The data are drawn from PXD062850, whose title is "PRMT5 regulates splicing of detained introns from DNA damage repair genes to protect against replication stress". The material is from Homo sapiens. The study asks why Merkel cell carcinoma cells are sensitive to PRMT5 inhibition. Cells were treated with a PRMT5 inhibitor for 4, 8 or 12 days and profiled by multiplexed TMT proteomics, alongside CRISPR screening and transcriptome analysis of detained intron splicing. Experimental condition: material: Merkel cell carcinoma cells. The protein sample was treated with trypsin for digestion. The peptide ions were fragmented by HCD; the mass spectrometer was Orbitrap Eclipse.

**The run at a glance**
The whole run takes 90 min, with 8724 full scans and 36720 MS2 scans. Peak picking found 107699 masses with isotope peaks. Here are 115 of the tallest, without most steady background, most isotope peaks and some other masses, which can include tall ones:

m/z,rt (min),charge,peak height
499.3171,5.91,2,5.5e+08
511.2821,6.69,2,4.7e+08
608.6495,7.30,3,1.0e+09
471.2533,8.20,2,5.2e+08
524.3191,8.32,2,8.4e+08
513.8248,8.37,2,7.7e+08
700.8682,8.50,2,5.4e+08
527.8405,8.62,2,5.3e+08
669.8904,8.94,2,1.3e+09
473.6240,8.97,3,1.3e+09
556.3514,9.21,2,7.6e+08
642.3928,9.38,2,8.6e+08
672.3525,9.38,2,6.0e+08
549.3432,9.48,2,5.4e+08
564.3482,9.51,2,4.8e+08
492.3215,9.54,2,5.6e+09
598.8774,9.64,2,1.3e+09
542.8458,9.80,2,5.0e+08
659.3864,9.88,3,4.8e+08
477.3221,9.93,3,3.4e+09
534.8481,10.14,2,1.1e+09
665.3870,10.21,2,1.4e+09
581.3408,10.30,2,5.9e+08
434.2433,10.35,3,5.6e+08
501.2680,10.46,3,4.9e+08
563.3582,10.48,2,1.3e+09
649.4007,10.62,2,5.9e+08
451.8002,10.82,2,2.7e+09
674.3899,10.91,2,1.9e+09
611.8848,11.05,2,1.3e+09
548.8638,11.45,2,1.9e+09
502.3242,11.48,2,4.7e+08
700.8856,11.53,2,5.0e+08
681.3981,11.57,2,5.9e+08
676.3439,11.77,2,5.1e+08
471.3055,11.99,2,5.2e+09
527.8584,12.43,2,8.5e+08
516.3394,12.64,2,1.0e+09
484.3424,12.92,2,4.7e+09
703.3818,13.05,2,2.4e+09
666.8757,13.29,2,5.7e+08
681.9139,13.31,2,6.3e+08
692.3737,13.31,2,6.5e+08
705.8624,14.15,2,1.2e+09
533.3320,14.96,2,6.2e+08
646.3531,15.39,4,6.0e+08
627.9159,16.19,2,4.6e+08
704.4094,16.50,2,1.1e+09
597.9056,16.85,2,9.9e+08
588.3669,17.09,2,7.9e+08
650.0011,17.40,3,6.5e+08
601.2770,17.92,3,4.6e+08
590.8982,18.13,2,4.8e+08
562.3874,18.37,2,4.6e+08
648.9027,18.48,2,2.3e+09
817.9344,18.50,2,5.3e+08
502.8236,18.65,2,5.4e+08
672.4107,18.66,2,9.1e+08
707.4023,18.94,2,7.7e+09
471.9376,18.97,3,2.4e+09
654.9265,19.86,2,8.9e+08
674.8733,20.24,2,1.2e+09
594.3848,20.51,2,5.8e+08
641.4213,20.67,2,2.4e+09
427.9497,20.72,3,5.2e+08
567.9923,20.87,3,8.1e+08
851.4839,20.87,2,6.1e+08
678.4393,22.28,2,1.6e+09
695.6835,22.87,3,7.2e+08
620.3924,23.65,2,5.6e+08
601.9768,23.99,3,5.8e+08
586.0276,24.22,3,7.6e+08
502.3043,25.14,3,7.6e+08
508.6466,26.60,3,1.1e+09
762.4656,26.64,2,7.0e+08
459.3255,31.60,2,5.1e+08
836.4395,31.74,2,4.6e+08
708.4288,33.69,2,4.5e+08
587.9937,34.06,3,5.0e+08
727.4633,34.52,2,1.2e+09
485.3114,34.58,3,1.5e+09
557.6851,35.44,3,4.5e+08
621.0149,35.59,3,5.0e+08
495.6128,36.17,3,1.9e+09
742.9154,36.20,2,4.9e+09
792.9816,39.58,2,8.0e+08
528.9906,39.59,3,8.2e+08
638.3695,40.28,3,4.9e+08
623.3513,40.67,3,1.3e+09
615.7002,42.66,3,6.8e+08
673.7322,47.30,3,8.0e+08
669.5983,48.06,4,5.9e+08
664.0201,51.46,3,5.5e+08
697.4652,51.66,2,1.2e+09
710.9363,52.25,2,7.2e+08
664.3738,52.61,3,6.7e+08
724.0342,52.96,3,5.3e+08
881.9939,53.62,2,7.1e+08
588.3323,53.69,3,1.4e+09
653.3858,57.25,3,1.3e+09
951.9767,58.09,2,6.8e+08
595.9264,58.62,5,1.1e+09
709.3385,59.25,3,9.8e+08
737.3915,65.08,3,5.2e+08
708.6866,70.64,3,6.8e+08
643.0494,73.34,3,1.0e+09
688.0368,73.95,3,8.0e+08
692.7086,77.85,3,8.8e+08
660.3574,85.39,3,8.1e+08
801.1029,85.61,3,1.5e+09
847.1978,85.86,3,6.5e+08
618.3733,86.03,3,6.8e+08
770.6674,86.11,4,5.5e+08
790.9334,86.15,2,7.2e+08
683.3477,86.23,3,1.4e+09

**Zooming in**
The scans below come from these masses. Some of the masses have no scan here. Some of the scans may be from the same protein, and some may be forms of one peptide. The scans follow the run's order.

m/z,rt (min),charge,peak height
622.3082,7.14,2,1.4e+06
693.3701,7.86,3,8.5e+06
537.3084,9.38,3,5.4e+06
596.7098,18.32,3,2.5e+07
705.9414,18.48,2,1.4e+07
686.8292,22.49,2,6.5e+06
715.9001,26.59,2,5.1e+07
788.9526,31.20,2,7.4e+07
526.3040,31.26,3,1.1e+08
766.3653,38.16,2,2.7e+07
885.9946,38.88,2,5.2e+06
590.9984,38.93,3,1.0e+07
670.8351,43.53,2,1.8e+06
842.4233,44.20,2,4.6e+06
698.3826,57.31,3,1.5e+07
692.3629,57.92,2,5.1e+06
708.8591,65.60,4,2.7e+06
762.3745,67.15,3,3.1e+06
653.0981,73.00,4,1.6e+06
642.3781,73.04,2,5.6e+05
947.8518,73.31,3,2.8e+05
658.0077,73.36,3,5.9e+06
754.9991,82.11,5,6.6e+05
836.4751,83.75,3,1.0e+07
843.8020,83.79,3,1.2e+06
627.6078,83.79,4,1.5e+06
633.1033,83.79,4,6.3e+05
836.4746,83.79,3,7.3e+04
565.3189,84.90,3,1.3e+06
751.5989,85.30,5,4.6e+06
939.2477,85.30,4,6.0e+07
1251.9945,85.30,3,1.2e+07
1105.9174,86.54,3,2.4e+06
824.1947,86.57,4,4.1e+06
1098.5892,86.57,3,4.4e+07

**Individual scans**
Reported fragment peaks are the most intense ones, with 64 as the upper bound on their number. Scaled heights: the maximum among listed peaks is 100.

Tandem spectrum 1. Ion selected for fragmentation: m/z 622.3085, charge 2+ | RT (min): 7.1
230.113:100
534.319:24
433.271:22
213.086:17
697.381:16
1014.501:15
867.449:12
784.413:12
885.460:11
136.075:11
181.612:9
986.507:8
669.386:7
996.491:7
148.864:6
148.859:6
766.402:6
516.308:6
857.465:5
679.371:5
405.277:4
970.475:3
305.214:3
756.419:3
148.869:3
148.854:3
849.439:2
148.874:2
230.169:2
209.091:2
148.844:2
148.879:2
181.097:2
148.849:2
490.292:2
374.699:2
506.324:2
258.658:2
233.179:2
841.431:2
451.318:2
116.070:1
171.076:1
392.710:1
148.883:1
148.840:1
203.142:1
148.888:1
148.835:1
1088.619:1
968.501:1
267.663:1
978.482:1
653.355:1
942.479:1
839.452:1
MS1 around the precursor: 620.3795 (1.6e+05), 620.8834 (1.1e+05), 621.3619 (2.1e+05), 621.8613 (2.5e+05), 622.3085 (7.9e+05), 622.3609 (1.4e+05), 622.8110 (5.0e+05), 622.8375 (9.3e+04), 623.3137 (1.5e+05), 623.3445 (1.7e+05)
Peptide: [+304.2071]-QTYSTEPN
Confidence in the match: very high, 99%
Ion assignments: 136.075 (imm(Y)), 213.086 (y2-NH3), 230.113 (y2), 305.214 (tag ion), 405.277 (a1), 433.271 (b1), 506.324 (a2), 516.308 (b2-H2O), 534.319 (b2), 669.386 (a3), 679.371 (b3-H2O), 697.381 (b3), 756.419 (a4), 766.402 (b4-H2O), 784.413 (b4), 857.465 (a5), 867.449 (b5-H2O), 885.460 (b5), 986.507 (a6), 996.491 (b6-H2O), 1014.501 (b6)

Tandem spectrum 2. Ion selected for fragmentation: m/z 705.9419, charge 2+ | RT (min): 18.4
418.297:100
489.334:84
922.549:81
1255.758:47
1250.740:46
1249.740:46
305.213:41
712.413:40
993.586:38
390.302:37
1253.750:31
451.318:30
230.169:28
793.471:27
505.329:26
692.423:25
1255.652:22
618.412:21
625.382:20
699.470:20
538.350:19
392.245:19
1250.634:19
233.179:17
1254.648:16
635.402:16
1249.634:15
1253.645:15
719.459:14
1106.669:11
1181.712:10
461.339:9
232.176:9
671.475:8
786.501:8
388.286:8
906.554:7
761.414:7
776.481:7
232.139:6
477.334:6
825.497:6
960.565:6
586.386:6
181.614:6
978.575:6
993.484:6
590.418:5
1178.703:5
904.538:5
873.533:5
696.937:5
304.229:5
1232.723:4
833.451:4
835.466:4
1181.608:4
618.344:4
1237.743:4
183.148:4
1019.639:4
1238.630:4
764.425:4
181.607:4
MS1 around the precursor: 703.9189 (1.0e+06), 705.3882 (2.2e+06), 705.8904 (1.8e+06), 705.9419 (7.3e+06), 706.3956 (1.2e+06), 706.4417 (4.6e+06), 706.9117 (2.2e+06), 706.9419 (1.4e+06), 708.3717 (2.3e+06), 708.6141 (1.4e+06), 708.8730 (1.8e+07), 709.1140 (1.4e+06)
Peptide: [+304.2071]-SLITGPSK[+304.2071]
Confidence in the match: very high, 99%
Ion assignments: 305.213 (tag ion), 392.245 (b1), 451.318 (y1), 477.334 (a2), 505.329 (b2), 538.350 (y2), 590.418 (a3), 618.412 (b3), 635.402 (y3), 692.423 (y4), 696.937 (prec-H2O 2+), 719.459 (b4), 776.481 (b5), 793.471 (y5), 873.533 (b6), 906.554 (y6), 960.565 (b7), 1019.639 (y7)

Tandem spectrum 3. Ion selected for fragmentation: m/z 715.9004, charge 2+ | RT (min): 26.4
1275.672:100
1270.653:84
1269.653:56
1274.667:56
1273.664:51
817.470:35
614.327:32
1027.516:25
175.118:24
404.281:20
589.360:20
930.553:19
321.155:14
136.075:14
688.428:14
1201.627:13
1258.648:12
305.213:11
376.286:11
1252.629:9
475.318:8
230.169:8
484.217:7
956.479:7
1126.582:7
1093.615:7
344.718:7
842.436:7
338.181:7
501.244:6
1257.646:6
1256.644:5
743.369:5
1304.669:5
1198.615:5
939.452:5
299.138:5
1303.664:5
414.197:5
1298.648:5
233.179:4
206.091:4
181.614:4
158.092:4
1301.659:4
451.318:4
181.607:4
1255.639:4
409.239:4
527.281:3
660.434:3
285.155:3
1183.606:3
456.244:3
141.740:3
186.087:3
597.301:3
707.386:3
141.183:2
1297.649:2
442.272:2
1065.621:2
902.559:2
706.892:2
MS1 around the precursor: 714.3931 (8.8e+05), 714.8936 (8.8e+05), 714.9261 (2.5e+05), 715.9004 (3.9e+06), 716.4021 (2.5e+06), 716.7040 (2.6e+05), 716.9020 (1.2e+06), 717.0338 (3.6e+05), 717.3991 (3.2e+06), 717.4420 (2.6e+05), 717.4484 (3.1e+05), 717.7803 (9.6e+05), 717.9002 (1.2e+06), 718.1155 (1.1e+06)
Peptide: [+304.2071]-VANVELYYR
Confidence in the match: very high, 99%
Ion assignments: 136.075 (imm(Y)), 158.092 (y1-NH3), 175.118 (y1), 285.155 (internal-ANV), 305.213 (tag ion), 321.155 (y2-NH3), 338.181 (y2), 376.286 (a1), 404.281 (b1), 414.197 (internal-ANVE), 456.244 (internal-NVEL), 475.318 (b2), 484.217 (y3-NH3), 501.244 (y3), 589.360 (b3), 597.301 (y4-NH3), 614.327 (y4), 660.434 (a4), 688.428 (b4), 706.892 (prec-H2O 2+), 707.386 (prec-NH3 2+), 743.369 (y5), 817.470 (b5), 842.436 (y6), 902.559 (a6), 930.553 (b6), 939.452 (y7-NH3), 956.479 (y7), 1027.516 (y8), 1065.621 (a7), 1093.615 (b7)

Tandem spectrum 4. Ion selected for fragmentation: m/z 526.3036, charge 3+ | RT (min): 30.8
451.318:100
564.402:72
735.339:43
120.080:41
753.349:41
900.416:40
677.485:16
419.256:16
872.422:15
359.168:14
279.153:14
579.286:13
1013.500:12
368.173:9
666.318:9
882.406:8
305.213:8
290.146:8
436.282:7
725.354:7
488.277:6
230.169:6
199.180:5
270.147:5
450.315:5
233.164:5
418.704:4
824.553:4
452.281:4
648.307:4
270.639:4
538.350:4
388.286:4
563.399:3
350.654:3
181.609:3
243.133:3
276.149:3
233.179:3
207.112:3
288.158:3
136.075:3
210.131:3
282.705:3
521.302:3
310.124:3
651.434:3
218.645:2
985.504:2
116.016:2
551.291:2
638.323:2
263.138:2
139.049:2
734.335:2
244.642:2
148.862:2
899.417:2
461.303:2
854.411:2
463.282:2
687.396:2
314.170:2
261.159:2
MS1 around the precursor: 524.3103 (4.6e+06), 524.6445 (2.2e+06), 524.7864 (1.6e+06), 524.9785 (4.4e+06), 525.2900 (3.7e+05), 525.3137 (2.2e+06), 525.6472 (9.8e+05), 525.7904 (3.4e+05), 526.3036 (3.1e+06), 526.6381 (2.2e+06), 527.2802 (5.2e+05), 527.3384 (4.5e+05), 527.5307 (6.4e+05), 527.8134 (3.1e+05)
Peptide: [+304.2071]-NC[+57.0215]SSFLIK[+304.2071]
Confidence in the match: very high, 99%
Ion assignments: 120.080 (imm(F)), 233.164 (internal-FL-CO), 261.159 (internal-FL), 282.705 (y2 2+), 305.213 (tag ion), 419.256 (b1), 451.318 (y1), 551.291 (a2), 564.402 (y2), 579.286 (b2), 638.323 (a3), 648.307 (b3-H2O), 666.318 (b3), 677.485 (y3), 725.354 (a4), 735.339 (b4-H2O), 753.349 (b4), 824.553 (y4), 872.422 (a5), 882.406 (b5-H2O), 900.416 (b5), 985.504 (a6), 1013.500 (b6)

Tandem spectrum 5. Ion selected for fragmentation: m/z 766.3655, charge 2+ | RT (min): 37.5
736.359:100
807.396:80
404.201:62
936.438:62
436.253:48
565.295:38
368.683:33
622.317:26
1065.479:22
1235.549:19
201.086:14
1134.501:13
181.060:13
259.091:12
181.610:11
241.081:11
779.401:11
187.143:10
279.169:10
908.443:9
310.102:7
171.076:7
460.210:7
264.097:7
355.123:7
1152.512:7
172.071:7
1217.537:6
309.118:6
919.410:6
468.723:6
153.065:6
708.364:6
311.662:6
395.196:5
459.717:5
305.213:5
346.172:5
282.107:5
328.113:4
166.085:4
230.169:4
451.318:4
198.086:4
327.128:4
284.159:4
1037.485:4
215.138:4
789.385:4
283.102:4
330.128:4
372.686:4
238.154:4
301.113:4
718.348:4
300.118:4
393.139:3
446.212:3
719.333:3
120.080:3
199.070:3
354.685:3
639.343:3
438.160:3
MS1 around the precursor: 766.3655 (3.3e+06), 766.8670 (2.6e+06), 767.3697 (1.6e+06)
Peptide: [+304.2071]-MEGNAEESTLF
Confidence in the match: very high, 99%
Ion assignments: 120.080 (imm(F)), 166.085 (y1), 172.071 (internal-GN), 187.143 (internal-TL-CO), 201.086 (internal-AE), 215.138 (internal-TL), 241.081 (internal-EE-H2O), 259.091 (internal-EE), 279.169 (y2), 283.102 (internal-EGN-H2O), 301.113 (internal-EGN), 305.213 (tag ion), 330.128 (internal-AEE), 436.253 (b1), 565.295 (b2), 622.317 (b3), 708.364 (a4), 718.348 (b4-H2O), 719.333 (b4-NH3), 736.359 (b4), 779.401 (a5), 789.385 (b5-H2O), 807.396 (b5), 908.443 (a6), 919.410 (b6-NH3), 936.438 (b6), 1037.485 (a7), 1065.479 (b7), 1134.501 (b8-H2O), 1152.512 (b8), 1235.549 (b9-H2O)

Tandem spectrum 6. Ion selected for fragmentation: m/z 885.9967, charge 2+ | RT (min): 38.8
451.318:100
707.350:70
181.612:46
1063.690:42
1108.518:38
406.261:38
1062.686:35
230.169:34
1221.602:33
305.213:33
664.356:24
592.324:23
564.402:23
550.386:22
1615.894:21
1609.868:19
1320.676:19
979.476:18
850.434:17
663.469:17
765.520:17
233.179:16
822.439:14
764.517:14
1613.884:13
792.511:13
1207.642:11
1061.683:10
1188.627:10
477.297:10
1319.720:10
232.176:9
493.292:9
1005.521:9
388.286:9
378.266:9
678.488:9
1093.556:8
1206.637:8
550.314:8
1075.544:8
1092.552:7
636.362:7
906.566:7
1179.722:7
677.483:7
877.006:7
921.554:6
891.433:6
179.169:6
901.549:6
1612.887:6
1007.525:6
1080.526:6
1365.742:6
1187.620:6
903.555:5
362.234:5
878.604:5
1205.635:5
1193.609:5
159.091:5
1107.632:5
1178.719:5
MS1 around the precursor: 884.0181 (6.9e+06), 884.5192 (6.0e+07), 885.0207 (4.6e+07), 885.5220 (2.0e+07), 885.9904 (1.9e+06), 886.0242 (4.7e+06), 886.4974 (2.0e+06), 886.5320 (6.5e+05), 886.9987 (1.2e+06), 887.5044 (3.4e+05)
Peptide: [+304.2071]-TSGNWEELVK[+304.2071]
Confidence in the match: very high, 99%
Ion assignments: 159.091 (imm(W)), 305.213 (tag ion), 378.266 (a1), 406.261 (b1), 451.318 (y1), 493.292 (b2), 550.314 (b3), 550.386 (y2), 636.362 (a4), 663.469 (y3), 664.356 (b4), 792.511 (y4), 822.439 (a5), 850.434 (b5), 921.554 (y5), 979.476 (b6), 1080.526 (a7), 1107.632 (y6), 1108.518 (b7), 1193.609 (a8), 1221.602 (b8), 1320.676 (b9)

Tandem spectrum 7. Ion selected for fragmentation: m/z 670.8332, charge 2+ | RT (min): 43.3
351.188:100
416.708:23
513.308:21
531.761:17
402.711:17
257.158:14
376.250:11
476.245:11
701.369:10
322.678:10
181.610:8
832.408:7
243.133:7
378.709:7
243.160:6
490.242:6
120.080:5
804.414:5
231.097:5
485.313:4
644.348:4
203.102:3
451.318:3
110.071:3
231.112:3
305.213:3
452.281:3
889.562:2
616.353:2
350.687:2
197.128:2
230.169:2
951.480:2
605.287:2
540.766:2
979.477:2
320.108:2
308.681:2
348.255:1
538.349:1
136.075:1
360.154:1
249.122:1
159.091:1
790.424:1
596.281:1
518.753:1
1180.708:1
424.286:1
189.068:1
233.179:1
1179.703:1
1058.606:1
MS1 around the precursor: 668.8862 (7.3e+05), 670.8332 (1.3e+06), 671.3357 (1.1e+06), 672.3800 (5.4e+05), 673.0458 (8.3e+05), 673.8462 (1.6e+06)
Peptide: [+304.2071]-AHMGMFTEL
Confidence in the match: very high, 99%
Ion assignments: 110.071 (imm(H)), 120.080 (imm(F)), 189.068 (internal-MG), 203.102 (internal-TE-CO), 231.097 (internal-TE), 231.112 (internal-FT-H2O), 243.133 (y2-H2O), 249.122 (internal-FT), 305.213 (tag ion), 320.108 (internal-MGM), 348.255 (a1), 351.188 (b4 2+), 376.250 (b1), 416.708 (b5 2+), 485.313 (a2), 490.242 (b6 2+), 513.308 (b2), 531.761 (b7-H2O 2+), 540.766 (b7 2+), 596.281 (b8-H2O 2+), 605.287 (b8 2+), 616.353 (a3), 644.348 (b3), 701.369 (b4), 804.414 (a5), 832.408 (b5), 951.480 (a6), 979.477 (b6)

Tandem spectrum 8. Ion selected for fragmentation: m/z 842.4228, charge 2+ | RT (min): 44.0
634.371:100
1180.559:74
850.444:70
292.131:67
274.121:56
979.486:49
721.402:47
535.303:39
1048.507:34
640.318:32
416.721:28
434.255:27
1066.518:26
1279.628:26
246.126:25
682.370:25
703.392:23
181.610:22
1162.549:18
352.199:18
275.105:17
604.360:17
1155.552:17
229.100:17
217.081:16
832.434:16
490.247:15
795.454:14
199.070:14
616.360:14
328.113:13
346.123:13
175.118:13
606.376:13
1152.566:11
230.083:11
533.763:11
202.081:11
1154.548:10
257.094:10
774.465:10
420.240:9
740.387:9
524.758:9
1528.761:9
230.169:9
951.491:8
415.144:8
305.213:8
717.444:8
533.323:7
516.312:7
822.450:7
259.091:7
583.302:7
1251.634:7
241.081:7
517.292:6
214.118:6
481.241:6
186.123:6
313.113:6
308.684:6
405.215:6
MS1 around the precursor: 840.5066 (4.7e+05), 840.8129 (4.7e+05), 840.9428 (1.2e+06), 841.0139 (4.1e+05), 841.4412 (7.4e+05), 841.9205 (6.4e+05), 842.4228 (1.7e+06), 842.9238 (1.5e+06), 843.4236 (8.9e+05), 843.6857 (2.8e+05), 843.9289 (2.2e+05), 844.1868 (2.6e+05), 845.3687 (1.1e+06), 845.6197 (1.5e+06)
Peptide: [+304.2071]-ETVSEESNVLC[+57.0215]L
Confidence in the match: very high, 99%
Ion assignments: 186.123 (internal-NV-CO), 199.070 (internal-SE-H2O), 202.081 (internal-SN), 214.118 (internal-NV), 217.081 (internal-SE), 241.081 (internal-EE-H2O), 259.091 (internal-EE), 274.121 (y2-H2O), 292.131 (y2), 305.213 (tag ion), 328.113 (internal-SEE-H2O), 346.123 (internal-SEE), 405.215 (y3), 434.255 (b1), 517.292 (b2-H2O), 535.303 (b2), 606.376 (a3), 616.360 (b3-H2O), 634.371 (b3), 703.392 (b4-H2O), 721.402 (b4), 822.450 (a5), 832.434 (b5-H2O), 850.444 (b5), 951.491 (a6), 979.486 (b6), 1048.507 (b7-H2O), 1066.518 (b7), 1152.566 (a8), 1162.549 (b8-H2O), 1180.559 (b8), 1251.634 (a9), 1279.628 (b9)

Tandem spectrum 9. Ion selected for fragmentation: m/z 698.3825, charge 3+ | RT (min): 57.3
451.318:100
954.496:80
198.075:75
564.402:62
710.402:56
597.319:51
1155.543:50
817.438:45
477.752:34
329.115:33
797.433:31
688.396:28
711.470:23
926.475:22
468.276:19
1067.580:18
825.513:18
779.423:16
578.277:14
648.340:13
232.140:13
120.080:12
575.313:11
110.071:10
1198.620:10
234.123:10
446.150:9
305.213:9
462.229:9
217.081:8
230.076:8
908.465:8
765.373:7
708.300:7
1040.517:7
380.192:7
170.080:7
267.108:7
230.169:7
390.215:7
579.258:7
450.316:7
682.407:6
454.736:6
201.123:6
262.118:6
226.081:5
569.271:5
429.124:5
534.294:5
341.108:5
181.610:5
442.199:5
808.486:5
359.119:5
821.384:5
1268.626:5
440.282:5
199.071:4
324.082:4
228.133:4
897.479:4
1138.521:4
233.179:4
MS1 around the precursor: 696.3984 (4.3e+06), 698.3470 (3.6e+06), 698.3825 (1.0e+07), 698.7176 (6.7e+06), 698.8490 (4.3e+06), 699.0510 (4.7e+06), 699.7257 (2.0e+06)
Peptide: [+304.2071]-YELSENDLNFIK[+304.2071]
Confidence in the match: very high, 99%
Ion assignments: 120.080 (imm(F)), 199.071 (internal-SE-H2O), 201.123 (internal-LS), 217.081 (internal-SE), 228.133 (internal-LN), 230.076 (internal-ND), 234.123 (internal-NF-CO), 262.118 (internal-NF), 305.213 (tag ion), 341.108 (internal-END-H2O), 359.119 (internal-END), 440.282 (a1), 446.150 (internal-SEND), 451.318 (y1), 468.276 (b1), 564.402 (y2), 597.319 (b2), 682.407 (a3), 710.402 (b3), 711.470 (y3), 779.423 (b4-H2O), 797.433 (b4), 808.486 (y4-NH3), 825.513 (y4), 908.465 (b5-H2O), 926.475 (b5), 1040.517 (b6), 1138.521 (b7-NH3), 1155.543 (b7), 1268.626 (b8)

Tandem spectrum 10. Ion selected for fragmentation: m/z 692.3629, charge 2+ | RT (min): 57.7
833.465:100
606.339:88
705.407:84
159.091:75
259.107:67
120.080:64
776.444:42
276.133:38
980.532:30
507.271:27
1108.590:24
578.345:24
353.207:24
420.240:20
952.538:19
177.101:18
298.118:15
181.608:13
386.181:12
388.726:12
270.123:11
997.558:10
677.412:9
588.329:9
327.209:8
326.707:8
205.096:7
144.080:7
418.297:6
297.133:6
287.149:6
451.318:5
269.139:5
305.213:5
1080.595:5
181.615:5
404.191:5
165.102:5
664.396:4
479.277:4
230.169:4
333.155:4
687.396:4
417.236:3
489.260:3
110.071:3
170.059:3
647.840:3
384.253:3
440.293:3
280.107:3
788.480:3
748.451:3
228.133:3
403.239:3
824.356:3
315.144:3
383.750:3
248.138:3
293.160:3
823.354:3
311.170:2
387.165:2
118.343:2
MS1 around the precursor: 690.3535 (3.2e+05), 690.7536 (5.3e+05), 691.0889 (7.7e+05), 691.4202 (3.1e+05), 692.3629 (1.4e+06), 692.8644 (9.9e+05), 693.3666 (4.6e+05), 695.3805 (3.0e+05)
Peptide: [+304.2071]-DSVVAGFQWA
Confidence in the match: very high, 99%
Ion assignments: 120.080 (imm(F)), 159.091 (imm(W)), 177.101 (internal-GF-CO), 205.096 (internal-GF), 228.133 (internal-VAG), 276.133 (y2), 287.149 (internal-QW-CO), 305.213 (tag ion), 315.144 (internal-QW), 333.155 (internal-GFQ), 386.181 (y3-H2O), 387.165 (y3-NH3), 404.191 (y3), 420.240 (b1), 479.277 (a2), 489.260 (b2-H2O), 507.271 (b2), 578.345 (a3), 588.329 (b3-H2O), 606.339 (b3), 677.412 (a4), 687.396 (b4-H2O), 705.407 (b4), 748.451 (a5), 776.444 (b5), 833.465 (b6), 952.538 (a7), 980.532 (b7), 1080.595 (a8), 1108.590 (b8)

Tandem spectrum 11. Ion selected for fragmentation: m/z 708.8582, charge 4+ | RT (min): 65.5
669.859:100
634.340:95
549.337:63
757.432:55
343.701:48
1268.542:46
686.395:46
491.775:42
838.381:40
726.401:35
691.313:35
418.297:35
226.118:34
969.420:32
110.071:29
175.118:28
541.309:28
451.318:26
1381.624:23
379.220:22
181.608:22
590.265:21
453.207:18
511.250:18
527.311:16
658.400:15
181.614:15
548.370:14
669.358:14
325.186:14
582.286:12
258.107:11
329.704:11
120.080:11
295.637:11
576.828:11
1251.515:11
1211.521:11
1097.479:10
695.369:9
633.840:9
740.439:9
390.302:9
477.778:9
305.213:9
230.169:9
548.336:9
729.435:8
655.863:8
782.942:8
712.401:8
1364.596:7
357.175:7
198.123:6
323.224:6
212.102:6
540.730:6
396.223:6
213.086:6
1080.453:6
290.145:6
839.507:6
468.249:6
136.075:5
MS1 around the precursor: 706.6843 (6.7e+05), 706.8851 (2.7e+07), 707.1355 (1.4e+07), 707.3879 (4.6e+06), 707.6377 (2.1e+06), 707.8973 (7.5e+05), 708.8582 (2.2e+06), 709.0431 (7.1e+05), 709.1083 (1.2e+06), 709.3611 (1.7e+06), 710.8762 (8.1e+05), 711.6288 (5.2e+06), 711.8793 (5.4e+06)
Peptide: [+304.2071]-LMHAPQVADAILGNQMFTHYDR
Confidence in the match: very high, 99%
Ion assignments: 110.071 (imm(H)), 120.080 (imm(F)), 136.075 (imm(Y)), 175.118 (y1), 198.123 (internal-PQ-CO), 226.118 (internal-PQ), 258.107 (internal-ADA), 290.145 (y2), 295.637 (y4 2+), 305.213 (tag ion), 325.186 (internal-PQV), 343.701 (b3 2+), 357.175 (internal-VADA), 379.220 (b4 2+), 390.302 (a1), 396.223 (internal-APQV), 418.297 (b1), 453.207 (y3), 491.775 (b6 2+), 511.250 (internal-PQVAD), 540.730 (y8-NH3 2+), 541.309 (b7 2+), 549.337 (b2), 576.828 (b8 2+), 582.286 (internal-PQVADA), 590.265 (y4), 634.340 (b9 2+), 658.400 (a3), 669.859 (b10 2+), 686.395 (b3), 691.313 (y5), 726.401 (b11 2+), 729.435 (a4), 757.432 (b4), 782.942 (b12 2+), 838.381 (y6), 969.420 (y7), 1080.453 (y8-NH3), 1097.479 (y8), 1211.521 (y9), 1251.515 (y10-NH3), 1268.542 (y10), 1364.596 (y11-NH3), 1381.624 (y11)

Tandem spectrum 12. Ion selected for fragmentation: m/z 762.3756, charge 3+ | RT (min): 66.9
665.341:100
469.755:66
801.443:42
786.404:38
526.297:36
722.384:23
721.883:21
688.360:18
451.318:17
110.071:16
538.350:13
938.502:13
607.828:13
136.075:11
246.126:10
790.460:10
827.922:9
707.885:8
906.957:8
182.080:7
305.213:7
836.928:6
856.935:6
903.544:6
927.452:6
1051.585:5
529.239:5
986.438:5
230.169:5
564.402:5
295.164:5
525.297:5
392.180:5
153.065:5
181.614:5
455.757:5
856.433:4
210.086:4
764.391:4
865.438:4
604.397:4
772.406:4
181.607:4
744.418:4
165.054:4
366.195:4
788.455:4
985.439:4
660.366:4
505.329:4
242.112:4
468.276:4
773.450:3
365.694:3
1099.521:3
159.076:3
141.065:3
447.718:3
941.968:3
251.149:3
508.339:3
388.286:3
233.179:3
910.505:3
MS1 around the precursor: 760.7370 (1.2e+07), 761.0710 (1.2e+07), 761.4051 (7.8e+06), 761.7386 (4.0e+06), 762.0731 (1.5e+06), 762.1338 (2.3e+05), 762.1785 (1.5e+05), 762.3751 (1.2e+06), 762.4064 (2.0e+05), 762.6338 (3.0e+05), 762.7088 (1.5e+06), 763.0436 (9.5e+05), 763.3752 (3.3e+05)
Peptide: [+304.2071]-YGYIHLYDLETGTC[+57.0215]IY
Confidence in the match: very high, 99%
Ion assignments: 110.071 (imm(H)), 136.075 (imm(Y)), 141.065 (internal-TG-H2O), 159.076 (internal-TG), 182.080 (y1), 251.149 (internal-IH), 295.164 (y2), 305.213 (tag ion), 392.180 (internal-LYD), 468.276 (b1), 469.755 (b5 2+), 525.297 (b2), 526.297 (b6 2+), 529.239 (internal-HLYD), 607.828 (b7 2+), 660.366 (a3), 665.341 (b8 2+), 688.360 (b3), 721.883 (b9 2+), 722.384 (b9 2+ isotope), 773.450 (a4), 786.404 (b10 2+), 801.443 (b4), 827.922 (b11-H2O 2+), 836.928 (b11 2+), 856.433 (b12-H2O 2+), 856.935 (b12-H2O 2+ isotope), 865.438 (b12 2+), 906.957 (b13-H2O 2+), 910.505 (a5), 938.502 (b5), 1051.585 (b6)

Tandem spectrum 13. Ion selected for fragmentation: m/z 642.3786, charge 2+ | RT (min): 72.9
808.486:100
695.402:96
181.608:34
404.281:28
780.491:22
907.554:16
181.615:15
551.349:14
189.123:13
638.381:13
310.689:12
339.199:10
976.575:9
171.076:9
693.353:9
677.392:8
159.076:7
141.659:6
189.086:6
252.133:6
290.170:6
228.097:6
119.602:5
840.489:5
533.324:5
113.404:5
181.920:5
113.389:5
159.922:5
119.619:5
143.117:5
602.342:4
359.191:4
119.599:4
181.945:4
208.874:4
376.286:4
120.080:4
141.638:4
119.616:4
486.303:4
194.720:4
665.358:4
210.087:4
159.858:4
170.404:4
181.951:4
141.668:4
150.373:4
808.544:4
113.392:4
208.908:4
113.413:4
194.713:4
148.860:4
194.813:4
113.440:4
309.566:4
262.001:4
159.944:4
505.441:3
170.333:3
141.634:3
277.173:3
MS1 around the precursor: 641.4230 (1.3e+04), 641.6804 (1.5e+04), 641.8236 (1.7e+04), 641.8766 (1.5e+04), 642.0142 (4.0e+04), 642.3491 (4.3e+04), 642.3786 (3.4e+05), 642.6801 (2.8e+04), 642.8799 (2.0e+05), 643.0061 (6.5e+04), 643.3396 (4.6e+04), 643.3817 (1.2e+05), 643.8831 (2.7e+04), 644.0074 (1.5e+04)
Peptide: [+304.2071]-VFSGLVSTGL
Confidence in the match: very high, 99%
Ion assignments: 120.080 (imm(F)), 159.076 (internal-TG), 171.076 (internal-ST-H2O), 189.086 (internal-ST), 189.123 (y2), 290.170 (y3), 359.191 (y4-H2O), 376.286 (a1), 404.281 (b1), 551.349 (b2), 638.381 (b3), 677.392 (b4-H2O), 695.402 (b4), 780.491 (a5), 808.486 (b5), 907.554 (b6), 976.575 (b7-H2O)

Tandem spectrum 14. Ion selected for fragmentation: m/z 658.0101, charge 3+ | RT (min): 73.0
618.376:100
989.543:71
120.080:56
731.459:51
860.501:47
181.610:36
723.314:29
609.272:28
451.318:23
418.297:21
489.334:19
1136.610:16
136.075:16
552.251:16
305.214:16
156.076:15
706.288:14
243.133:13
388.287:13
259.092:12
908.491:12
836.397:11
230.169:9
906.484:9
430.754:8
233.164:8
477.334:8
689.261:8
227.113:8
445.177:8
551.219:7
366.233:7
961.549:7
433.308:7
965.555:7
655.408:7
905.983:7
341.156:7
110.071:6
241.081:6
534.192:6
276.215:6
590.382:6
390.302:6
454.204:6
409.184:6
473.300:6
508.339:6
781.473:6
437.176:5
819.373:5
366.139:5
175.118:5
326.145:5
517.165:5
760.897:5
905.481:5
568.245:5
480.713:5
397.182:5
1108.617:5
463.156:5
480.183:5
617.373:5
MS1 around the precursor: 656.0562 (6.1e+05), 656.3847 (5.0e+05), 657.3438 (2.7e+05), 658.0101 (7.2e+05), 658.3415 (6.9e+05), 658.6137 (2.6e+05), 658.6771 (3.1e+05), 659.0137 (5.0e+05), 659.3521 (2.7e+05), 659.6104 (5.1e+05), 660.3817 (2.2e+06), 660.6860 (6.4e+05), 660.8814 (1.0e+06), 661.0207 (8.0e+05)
Peptide: [+304.2071]-LAELEEFINGPNNAH
Confidence in the match: high, 90%
Ion assignments: 110.071 (imm(H)), 120.080 (imm(F)), 156.076 (y1), 227.113 (y2), 241.081 (internal-EE-H2O), 243.133 (internal-EL), 259.092 (internal-EE), 305.214 (tag ion), 326.145 (internal-PNN), 341.156 (y3), 390.302 (a1), 397.182 (internal-PNNA), 418.297 (b1), 489.334 (b2), 552.251 (y5), 590.382 (a3), 609.272 (y6), 618.376 (b3), 706.288 (y7-NH3), 723.314 (y7), 731.459 (b4), 819.373 (y8-NH3), 836.397 (y8), 860.501 (b5), 961.549 (a6), 989.543 (b6), 1108.617 (a7), 1136.610 (b7)

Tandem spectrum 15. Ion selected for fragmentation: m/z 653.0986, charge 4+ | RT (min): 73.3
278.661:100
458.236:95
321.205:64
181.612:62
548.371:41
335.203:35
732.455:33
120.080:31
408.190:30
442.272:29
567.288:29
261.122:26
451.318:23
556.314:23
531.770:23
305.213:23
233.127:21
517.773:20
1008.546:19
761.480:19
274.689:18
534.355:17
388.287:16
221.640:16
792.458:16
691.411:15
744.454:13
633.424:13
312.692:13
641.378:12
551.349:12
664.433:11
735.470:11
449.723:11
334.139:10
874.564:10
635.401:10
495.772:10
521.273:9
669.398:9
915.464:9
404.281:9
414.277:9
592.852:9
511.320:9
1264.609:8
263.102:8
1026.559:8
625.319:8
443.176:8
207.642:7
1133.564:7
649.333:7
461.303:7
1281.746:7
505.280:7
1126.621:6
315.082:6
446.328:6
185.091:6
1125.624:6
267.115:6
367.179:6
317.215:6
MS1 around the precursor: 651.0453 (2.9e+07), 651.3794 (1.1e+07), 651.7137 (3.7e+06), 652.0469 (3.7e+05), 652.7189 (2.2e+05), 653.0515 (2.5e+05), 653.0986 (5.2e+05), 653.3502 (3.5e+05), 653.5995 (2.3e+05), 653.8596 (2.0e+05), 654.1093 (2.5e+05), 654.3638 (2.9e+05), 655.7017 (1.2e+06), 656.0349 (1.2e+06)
Peptide: [+304.2071]-HNIMDFAM[+15.9949]PYFIQVMK[+304.2071]
Confidence in the match: low, 55%
Could also be: [+304.2071]-HNIMDFAMPYFIQVM[+15.9949]K[+304.2071] [very low, 35%]
Ion assignments (first sequence): 120.080 (imm(F)), 221.640 (b1 2+), 278.661 (b2 2+), 305.213 (tag ion), 334.139 (internal-DFA), 335.203 (b3 2+), 408.190 (internal-PYF), 414.277 (a1), 442.272 (b1), 449.723 (b5-NH3 2+), 451.318 (y1), 458.236 (b5 2+), 521.273 (internal-PYFI), 531.770 (b6 2+), 556.314 (b2), 567.288 (b7 2+), 649.333 (internal-PYFIQ), 669.398 (b3), 792.458 (y4-NH3), 915.464 (b5), 1133.564 (b7)

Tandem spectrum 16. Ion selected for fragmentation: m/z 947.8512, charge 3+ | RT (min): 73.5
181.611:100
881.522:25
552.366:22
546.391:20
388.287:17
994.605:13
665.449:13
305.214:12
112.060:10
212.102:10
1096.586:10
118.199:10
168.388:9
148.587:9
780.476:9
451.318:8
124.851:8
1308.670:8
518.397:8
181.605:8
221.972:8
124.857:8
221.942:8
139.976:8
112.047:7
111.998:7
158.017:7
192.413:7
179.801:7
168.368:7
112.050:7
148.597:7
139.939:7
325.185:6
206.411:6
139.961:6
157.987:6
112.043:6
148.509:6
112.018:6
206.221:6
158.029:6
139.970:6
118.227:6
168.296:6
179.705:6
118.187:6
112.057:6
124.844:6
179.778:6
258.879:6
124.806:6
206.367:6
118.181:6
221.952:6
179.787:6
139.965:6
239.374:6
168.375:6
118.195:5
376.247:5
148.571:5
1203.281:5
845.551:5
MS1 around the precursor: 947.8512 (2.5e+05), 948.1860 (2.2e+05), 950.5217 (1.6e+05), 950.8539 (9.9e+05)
Peptide: K[+304.2071]IWC[+57.0215]FGPDGTGPNILTDITK[+304.2071]
Confidence in the match: moderate, 80%
Could also be: [+304.2071]-KIWC[+57.0215]FGPDGTGPNILTDITK[+304.2071] [very low, 10%]
Ion assignments (first sequence): 305.214 (tag ion), 325.185 (internal-PNI), 451.318 (y1), 518.397 (a2), 546.391 (b2), 552.366 (y2), 665.449 (y3), 780.476 (y4), 881.522 (y5), 994.605 (y6), 1096.586 (b6), 1308.670 (b8)

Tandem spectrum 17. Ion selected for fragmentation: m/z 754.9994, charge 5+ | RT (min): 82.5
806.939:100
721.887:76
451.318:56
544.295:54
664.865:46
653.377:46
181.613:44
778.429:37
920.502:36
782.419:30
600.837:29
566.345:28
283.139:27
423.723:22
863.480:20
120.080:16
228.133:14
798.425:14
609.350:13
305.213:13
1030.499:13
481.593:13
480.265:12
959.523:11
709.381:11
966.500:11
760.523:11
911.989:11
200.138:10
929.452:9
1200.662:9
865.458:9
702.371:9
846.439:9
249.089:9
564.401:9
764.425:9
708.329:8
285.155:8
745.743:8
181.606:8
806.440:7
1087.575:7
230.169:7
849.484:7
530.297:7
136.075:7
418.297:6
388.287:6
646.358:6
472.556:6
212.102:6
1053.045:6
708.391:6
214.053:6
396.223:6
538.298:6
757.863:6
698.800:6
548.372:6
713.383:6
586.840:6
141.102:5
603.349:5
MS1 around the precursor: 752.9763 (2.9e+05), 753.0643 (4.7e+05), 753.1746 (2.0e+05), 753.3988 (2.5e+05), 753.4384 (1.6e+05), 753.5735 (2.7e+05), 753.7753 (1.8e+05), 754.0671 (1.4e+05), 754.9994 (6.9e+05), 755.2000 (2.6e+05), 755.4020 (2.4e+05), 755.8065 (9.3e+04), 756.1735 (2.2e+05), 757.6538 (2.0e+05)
Peptide: [+304.2071]-FQEHLQLQNLGINPANIGFSTLTM[+15.9949]ESDK[+304.2071] picked at isotope +1
Confidence in the match: very high, 98%
Ion assignments: 120.080 (imm(F)), 200.138 (internal-NL-CO), 212.102 (internal-NP), 228.133 (internal-NL), 249.089 (internal-TM[+15.9949]), 283.139 (internal-NPA), 285.155 (internal-NLG), 305.213 (tag ion), 396.223 (internal-INPA), 423.723 (b4 2+), 451.318 (y1), 480.265 (b5 2+), 544.295 (b6 2+), 566.345 (y2), 600.837 (b7 2+), 653.377 (y3), 664.865 (b8 2+), 709.381 (b3), 721.887 (b9 2+), 778.429 (b10 2+), 782.419 (y4), 798.425 (b11-NH3 2+), 806.939 (b11 2+), 846.439 (b4), 863.480 (b12 2+), 865.458 (y5-CH4SO), 911.989 (b13-NH3 2+), 920.502 (b13 2+), 929.452 (y5), 959.523 (b5), 966.500 (y6-CH4SO), 1030.499 (y6), 1087.575 (b6), 1200.662 (b7)

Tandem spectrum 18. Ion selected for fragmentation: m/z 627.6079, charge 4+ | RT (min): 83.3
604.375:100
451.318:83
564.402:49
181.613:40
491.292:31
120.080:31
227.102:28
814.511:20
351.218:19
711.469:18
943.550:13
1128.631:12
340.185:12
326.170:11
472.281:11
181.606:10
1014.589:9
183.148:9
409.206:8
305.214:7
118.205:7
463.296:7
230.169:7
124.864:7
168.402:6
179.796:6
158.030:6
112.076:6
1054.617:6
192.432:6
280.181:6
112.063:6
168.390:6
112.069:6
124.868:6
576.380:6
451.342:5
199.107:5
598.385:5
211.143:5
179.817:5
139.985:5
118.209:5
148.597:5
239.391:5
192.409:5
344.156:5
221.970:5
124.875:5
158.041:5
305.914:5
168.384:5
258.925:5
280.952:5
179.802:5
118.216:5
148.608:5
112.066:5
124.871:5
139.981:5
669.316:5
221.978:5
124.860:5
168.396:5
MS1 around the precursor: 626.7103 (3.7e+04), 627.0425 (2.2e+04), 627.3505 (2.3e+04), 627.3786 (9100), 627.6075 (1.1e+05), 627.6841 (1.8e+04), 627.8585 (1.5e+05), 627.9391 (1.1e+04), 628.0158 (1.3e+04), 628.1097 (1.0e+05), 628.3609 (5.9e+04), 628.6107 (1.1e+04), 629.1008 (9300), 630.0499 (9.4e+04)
Peptide: [+304.2071]-WLPLEANPEVTNQFLK[+304.2071]
Confidence in the match: very high, 99%
Ion assignments: 120.080 (imm(F)), 183.148 (internal-LP-CO), 199.107 (internal-PE-CO), 211.143 (internal-LP), 227.102 (internal-PE), 305.214 (tag ion), 326.170 (internal-PEV), 340.185 (internal-PLE), 344.156 (internal-TNQ), 451.318 (y1), 463.296 (a1), 491.292 (b1), 564.402 (y2), 576.380 (a2), 604.375 (b2), 669.316 (internal-PEVTNQ), 711.469 (y3), 814.511 (b4), 943.550 (b5), 1014.589 (b6), 1054.617 (y6), 1128.631 (b7)

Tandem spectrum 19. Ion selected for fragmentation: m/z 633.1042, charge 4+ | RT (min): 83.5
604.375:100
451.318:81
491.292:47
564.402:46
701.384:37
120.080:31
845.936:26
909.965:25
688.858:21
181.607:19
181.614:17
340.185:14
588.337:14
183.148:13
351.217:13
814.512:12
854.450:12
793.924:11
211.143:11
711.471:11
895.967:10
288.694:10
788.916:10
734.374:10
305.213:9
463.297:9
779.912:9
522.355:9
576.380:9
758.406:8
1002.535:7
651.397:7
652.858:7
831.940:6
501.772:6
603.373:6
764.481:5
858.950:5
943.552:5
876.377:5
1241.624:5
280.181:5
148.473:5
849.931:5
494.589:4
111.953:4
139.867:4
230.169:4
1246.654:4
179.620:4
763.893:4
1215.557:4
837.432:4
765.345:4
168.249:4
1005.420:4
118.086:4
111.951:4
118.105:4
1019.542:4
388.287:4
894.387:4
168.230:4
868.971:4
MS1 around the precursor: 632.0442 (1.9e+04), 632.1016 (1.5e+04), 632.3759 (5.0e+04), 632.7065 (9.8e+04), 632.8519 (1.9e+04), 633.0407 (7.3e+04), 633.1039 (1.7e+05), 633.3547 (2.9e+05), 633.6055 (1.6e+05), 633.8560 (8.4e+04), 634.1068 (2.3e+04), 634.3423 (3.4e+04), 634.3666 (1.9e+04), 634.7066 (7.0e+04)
Relative to scan 18, this peptide measures about 21.99 Da heavier. The peaks in common include that scan's b1, b2, b4, b5, y1, y2 and y3.
Peptide: [+304.2071]-WLPLEANPEVTNQFLK[+304.2071], carrying a sodium ion in place of a proton (+21.982 Da) at an undetermined site
Confidence in the match: high, 90%
Ion assignments: 120.080 (imm(F)), 183.148 (internal-LP-CO), 211.143 (internal-LP), 305.213 (tag ion), 340.185 (internal-PLE), 451.318 (y1), 463.297 (a1), 491.292 (b1), 564.402 (y2), 576.380 (a2), 604.375 (b2), 652.858 (y8 2+), 701.384 (y9 2+), 711.471 (y3), 758.406 (y10 2+), 793.924 (y11 2+), 814.512 (b4), 849.931 (y12-NH3 2+), 943.552 (b5)

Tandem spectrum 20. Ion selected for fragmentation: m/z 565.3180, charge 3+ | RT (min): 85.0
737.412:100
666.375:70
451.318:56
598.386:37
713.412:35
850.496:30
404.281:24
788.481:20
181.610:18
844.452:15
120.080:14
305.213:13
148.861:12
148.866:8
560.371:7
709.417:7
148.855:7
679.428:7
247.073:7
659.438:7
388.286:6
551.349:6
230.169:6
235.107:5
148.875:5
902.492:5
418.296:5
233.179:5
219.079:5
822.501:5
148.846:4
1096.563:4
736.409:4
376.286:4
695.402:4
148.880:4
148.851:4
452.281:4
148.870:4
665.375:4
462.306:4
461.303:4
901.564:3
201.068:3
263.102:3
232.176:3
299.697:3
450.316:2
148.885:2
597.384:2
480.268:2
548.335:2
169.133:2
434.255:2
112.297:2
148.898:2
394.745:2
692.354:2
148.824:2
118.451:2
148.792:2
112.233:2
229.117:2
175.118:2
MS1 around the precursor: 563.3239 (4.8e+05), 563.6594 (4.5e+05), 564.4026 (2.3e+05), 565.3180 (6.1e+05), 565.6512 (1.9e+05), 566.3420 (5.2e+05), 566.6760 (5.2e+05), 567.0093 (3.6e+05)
Peptide: [+304.2071]-VFDAIMN[+0.9840]FK[+304.2071]
Confidence in the match: very high, 99%
Ion assignments: 120.080 (imm(F)), 219.079 (internal-MN[+0.9840]-CO), 235.107 (internal-FD-CO), 247.073 (internal-MN[+0.9840]), 263.102 (internal-FD), 299.697 (y2 2+), 305.213 (tag ion), 376.286 (a1), 404.281 (b1), 451.318 (y1), 551.349 (b2), 598.386 (y2), 666.375 (b3), 695.402 (y3-H2O), 709.417 (a4), 713.412 (y3), 737.412 (b4), 822.501 (a5), 844.452 (y4), 850.496 (b5), 1096.563 (b7)

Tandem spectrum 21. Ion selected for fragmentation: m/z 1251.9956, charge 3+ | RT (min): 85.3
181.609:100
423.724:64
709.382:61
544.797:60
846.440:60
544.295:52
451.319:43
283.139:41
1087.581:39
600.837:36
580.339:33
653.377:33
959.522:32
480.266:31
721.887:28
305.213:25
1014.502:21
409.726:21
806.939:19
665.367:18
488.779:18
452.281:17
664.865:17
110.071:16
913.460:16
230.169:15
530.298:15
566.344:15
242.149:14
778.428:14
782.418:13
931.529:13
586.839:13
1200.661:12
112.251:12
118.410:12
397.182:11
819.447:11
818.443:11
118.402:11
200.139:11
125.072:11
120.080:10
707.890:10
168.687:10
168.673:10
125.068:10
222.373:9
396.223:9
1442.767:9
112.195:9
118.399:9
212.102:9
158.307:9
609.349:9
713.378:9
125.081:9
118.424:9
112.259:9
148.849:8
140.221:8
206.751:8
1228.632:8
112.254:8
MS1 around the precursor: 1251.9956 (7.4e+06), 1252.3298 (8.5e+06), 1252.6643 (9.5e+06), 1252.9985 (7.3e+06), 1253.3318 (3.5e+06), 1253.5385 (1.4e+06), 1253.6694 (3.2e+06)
Peptide: [+304.2071]-FQEHLQLQNLGINPANIGFSTLTMESDK[+304.2071]
Confidence in the match: very high, 99%
Ion assignments: 110.071 (imm(H)), 120.080 (imm(F)), 212.102 (internal-NP), 242.149 (internal-LQ), 283.139 (internal-NPA), 305.213 (tag ion), 396.223 (internal-INPA), 397.182 (internal-NPAN), 423.724 (b4 2+), 451.319 (y1), 452.281 (b1), 480.266 (b5 2+), 544.295 (b6 2+), 544.797 (b6 2+ isotope), 566.344 (y2), 580.339 (b2), 600.837 (b7 2+), 653.377 (y3), 664.865 (b8 2+), 665.367 (b8 2+ isotope), 709.382 (b3), 713.378 (b9-NH3 2+), 721.887 (b9 2+), 778.428 (b10 2+), 782.418 (y4), 806.939 (b11 2+), 818.443 (a4), 819.447 (a4 isotope), 846.440 (b4), 913.460 (y5), 931.529 (a5), 959.522 (b5), 1014.502 (y6), 1087.581 (b6), 1200.661 (b7), 1228.632 (y8), 1442.767 (b9)

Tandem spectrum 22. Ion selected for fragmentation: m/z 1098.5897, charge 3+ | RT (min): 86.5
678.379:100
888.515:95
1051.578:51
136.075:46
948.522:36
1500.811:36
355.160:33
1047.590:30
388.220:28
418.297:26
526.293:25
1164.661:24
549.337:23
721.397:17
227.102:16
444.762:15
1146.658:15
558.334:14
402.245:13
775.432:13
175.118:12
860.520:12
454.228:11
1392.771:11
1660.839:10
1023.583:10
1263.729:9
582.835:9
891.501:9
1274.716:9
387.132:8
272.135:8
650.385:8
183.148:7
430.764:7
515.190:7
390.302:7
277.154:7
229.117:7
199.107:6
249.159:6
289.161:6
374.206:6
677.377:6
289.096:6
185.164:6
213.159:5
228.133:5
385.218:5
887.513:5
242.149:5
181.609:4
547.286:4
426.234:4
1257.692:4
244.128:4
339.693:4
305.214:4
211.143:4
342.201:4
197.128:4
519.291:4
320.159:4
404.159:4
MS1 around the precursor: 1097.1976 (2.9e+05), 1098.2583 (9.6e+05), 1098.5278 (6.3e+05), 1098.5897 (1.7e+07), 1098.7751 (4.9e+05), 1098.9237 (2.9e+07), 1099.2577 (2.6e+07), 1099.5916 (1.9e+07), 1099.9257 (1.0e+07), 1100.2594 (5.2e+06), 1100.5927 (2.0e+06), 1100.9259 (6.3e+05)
Peptide: [+304.2071]-LMEPIYLVEIQC[+57.0215]PEQVVGGIYGVLNR
Confidence in the match: very high, 99%
Ion assignments: 136.075 (imm(Y)), 175.118 (y1), 183.148 (internal-PI-CO), 185.164 (internal-LV-CO), 199.107 (internal-EP-CO), 211.143 (internal-PI), 213.159 (internal-LV), 227.102 (internal-EP), 228.133 (internal-QV), 229.117 (internal-VE), 242.149 (internal-IQ), 249.159 (internal-IY-CO), 272.135 (y2-NH3), 277.154 (internal-IY), 289.096 (internal-QC[+57.0215]), 289.161 (y2), 305.214 (tag ion), 320.159 (internal-YGV), 342.201 (internal-LVE), 355.160 (internal-PEQ), 374.206 (internal-PIY), 385.218 (y3-NH3), 387.132 (internal-C[+57.0215]PE), 390.302 (a1), 402.245 (y3), 418.297 (b1), 454.228 (internal-PEQV), 515.190 (internal-QC[+57.0215]PE), 549.337 (b2), 558.334 (y5), 650.385 (a3), 678.379 (b3), 721.397 (y6), 775.432 (b4), 860.520 (a5), 888.515 (b5), 891.501 (y8), 948.522 (y9), 1023.583 (a6), 1047.590 (y10), 1051.578 (b6), 1146.658 (y11), 1164.661 (b7), 1257.692 (y12-NH3), 1263.729 (b8), 1274.716 (y12), 1392.771 (b9), 1500.811 (y14), 1660.839 (y15)

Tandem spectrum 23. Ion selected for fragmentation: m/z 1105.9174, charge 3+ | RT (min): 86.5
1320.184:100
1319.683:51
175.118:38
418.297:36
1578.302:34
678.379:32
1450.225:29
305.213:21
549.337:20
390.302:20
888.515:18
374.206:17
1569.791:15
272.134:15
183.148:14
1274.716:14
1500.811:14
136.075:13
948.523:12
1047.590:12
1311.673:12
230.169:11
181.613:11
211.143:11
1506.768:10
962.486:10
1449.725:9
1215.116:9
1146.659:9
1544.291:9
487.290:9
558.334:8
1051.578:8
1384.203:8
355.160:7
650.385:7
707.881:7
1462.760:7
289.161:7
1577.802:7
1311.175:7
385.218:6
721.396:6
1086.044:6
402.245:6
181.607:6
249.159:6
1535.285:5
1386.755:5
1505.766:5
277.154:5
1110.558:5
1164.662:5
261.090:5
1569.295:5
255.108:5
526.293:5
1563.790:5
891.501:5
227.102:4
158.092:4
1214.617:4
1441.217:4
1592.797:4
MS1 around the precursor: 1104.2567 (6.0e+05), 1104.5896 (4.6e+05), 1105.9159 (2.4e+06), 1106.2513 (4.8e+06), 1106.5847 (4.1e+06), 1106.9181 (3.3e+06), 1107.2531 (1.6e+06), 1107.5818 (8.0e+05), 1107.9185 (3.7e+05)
Relative to scan 22, the neutral mass is about 21.98 Da heavier. Shared peaks include scan 22's y5, y6, y8, y9, y10, y11, y12 and y14.
Peptide: [+304.2071]-LMEPIYLVEIQC[+57.0215]PEQVVGGIYGVLNR, carrying a sodium ion in place of a proton (+21.982 Da) at an undetermined site
Confidence in the match: high, 90%
Ion assignments: 136.075 (imm(Y)), 158.092 (y1-NH3), 175.118 (y1), 183.148 (internal-PI-CO), 211.143 (internal-PI), 227.102 (internal-EP), 249.159 (internal-IY-CO), 261.090 (internal-ME), 272.134 (y2-NH3), 277.154 (internal-IY), 289.161 (y2), 305.213 (tag ion), 355.160 (internal-PEQ), 374.206 (internal-PIY), 385.218 (y3-NH3), 390.302 (a1), 402.245 (y3), 418.297 (b1), 487.290 (internal-PIYL), 549.337 (b2), 558.334 (y5), 650.385 (a3), 678.379 (b3), 721.396 (y6), 888.515 (b5), 891.501 (y8), 948.523 (y9), 1047.590 (y10), 1051.578 (b6), 1146.659 (y11), 1164.662 (b7), 1214.617 (y21 2+), 1215.116 (y21 2+ isotope), 1274.716 (y12), 1311.175 (y23-NH3 2+), 1311.673 (y23-NH3 2+ isotope), 1319.683 (y23 2+), 1320.184 (y23 2+ isotope), 1384.203 (y24 2+), 1441.217 (y25-NH3 2+), 1449.725 (y25 2+), 1450.225 (y25 2+ isotope), 1500.811 (y14)

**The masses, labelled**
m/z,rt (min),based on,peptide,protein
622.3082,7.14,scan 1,[+304.2071]-QTYSTEPN,RPL28
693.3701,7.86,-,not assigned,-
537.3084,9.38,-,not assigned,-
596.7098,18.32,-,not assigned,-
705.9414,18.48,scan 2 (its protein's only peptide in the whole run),[+304.2071]-SLITGPSK[+304.2071],NCOR1 (rests on one peptide)
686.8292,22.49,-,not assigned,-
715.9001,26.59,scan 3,[+304.2071]-VANVELYYR,CLTC
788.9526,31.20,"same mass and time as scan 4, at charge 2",[+304.2071]-NC[+57.0215]SSFLIK[+304.2071],RPL28
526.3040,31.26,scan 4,[+304.2071]-NC[+57.0215]SSFLIK[+304.2071],RPL28
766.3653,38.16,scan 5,[+304.2071]-MEGNAEESTLF,CLTC
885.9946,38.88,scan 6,[+304.2071]-TSGNWEELVK[+304.2071],CLTC
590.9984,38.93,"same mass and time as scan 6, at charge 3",[+304.2071]-TSGNWEELVK[+304.2071],CLTC
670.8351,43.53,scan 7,[+304.2071]-AHMGMFTEL,CLTC (or a close relative)
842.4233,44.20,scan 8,[+304.2071]-ETVSEESNVLC[+57.0215]L,EEF2
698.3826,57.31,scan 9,[+304.2071]-YELSENDLNFIK[+304.2071],EEF2
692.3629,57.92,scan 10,[+304.2071]-DSVVAGFQWA,EEF2
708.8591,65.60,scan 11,[+304.2071]-LMHAPQVADAILGNQMFTHYDR,CLTC
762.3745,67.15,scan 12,[+304.2071]-YGYIHLYDLETGTC[+57.0215]IY,CLTC
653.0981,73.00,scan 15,[+304.2071]-HNIMDFAM[+15.9949]PYFIQVMK[+304.2071] (site uncertain),CLTC
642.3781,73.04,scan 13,[+304.2071]-VFSGLVSTGL,EEF2
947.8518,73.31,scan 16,K[+304.2071]IWC[+57.0215]FGPDGTGPNILTDITK[+304.2071] (site uncertain),EEF2
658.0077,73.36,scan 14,[+304.2071]-LAELEEFINGPNNAH,CLTC
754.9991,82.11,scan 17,[+304.2071]-FQEHLQLQNLGINPANIGFSTLTM[+15.9949]ESDK[+304.2071] picked at isotope +1,CLTC
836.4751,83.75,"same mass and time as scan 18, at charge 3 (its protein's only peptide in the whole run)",[+304.2071]-WLPLEANPEVTNQFLK[+304.2071],UCHL3 (rests on one peptide)
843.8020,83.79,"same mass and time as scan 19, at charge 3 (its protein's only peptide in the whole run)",[+304.2071]-WLPLEANPEVTNQFLK[+304.2071] with a sodium ion in place of a proton (+21.982 Da); the site is not settled,UCHL3 (rests on one peptide)
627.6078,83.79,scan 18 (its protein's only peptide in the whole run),[+304.2071]-WLPLEANPEVTNQFLK[+304.2071],UCHL3 (rests on one peptide)
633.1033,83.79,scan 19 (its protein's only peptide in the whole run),"[+304.2071]-WLPLEANPEVTNQFLK[+304.2071], carrying a sodium ion in place of a proton (+21.982 Da) at an undetermined site",UCHL3 (rests on one peptide)
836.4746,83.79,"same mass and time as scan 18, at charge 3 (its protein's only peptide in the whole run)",[+304.2071]-WLPLEANPEVTNQFLK[+304.2071],UCHL3 (rests on one peptide)
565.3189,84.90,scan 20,[+304.2071]-VFDAIMN[+0.9840]FK[+304.2071],EEF2
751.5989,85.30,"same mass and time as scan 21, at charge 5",[+304.2071]-FQEHLQLQNLGINPANIGFSTLTMESDK[+304.2071],CLTC
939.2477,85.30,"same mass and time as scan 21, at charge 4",[+304.2071]-FQEHLQLQNLGINPANIGFSTLTMESDK[+304.2071],CLTC
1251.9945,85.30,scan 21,[+304.2071]-FQEHLQLQNLGINPANIGFSTLTMESDK[+304.2071],CLTC
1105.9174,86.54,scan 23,[+304.2071]-LMEPIYLVEIQC[+57.0215]PEQVVGGIYGVLNR with a sodium ion in place of a proton (+21.982 Da); the site is not settled,EEF2
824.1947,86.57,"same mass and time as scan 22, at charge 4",[+304.2071]-LMEPIYLVEIQC[+57.0215]PEQVVGGIYGVLNR,EEF2
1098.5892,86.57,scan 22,[+304.2071]-LMEPIYLVEIQC[+57.0215]PEQVVGGIYGVLNR,EEF2

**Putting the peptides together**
- Scans 1 and 4: 2 peptides of Large ribosomal subunit protein eL28 (RPL28, P46779). These scans cover residues 12-19 and 23-30 of its 137 residues.
- Scans 3, 5, 6, 7, 11, 12, 14, 15, 17 and 21: 9 peptides of Clathrin heavy chain 1 (CLTC, Q00610). These scans cover residues 9-36, 206-216, 279-294, 589-610, 1146-1155, 1183-1197, 1312-1320, 1398-1406 and 1589-1604 of its 1675 residues. 1 of the peptides could also come from a close relative.
- Scans 8, 9, 10, 13, 16, 20, 22 and 23: 7 peptides of Elongation factor 2 (EEF2, P13639). These scans cover residues 79-90, 300-308, 416-425, 581-592, 648-667, 677-686 and 740-765 of its 858 residues.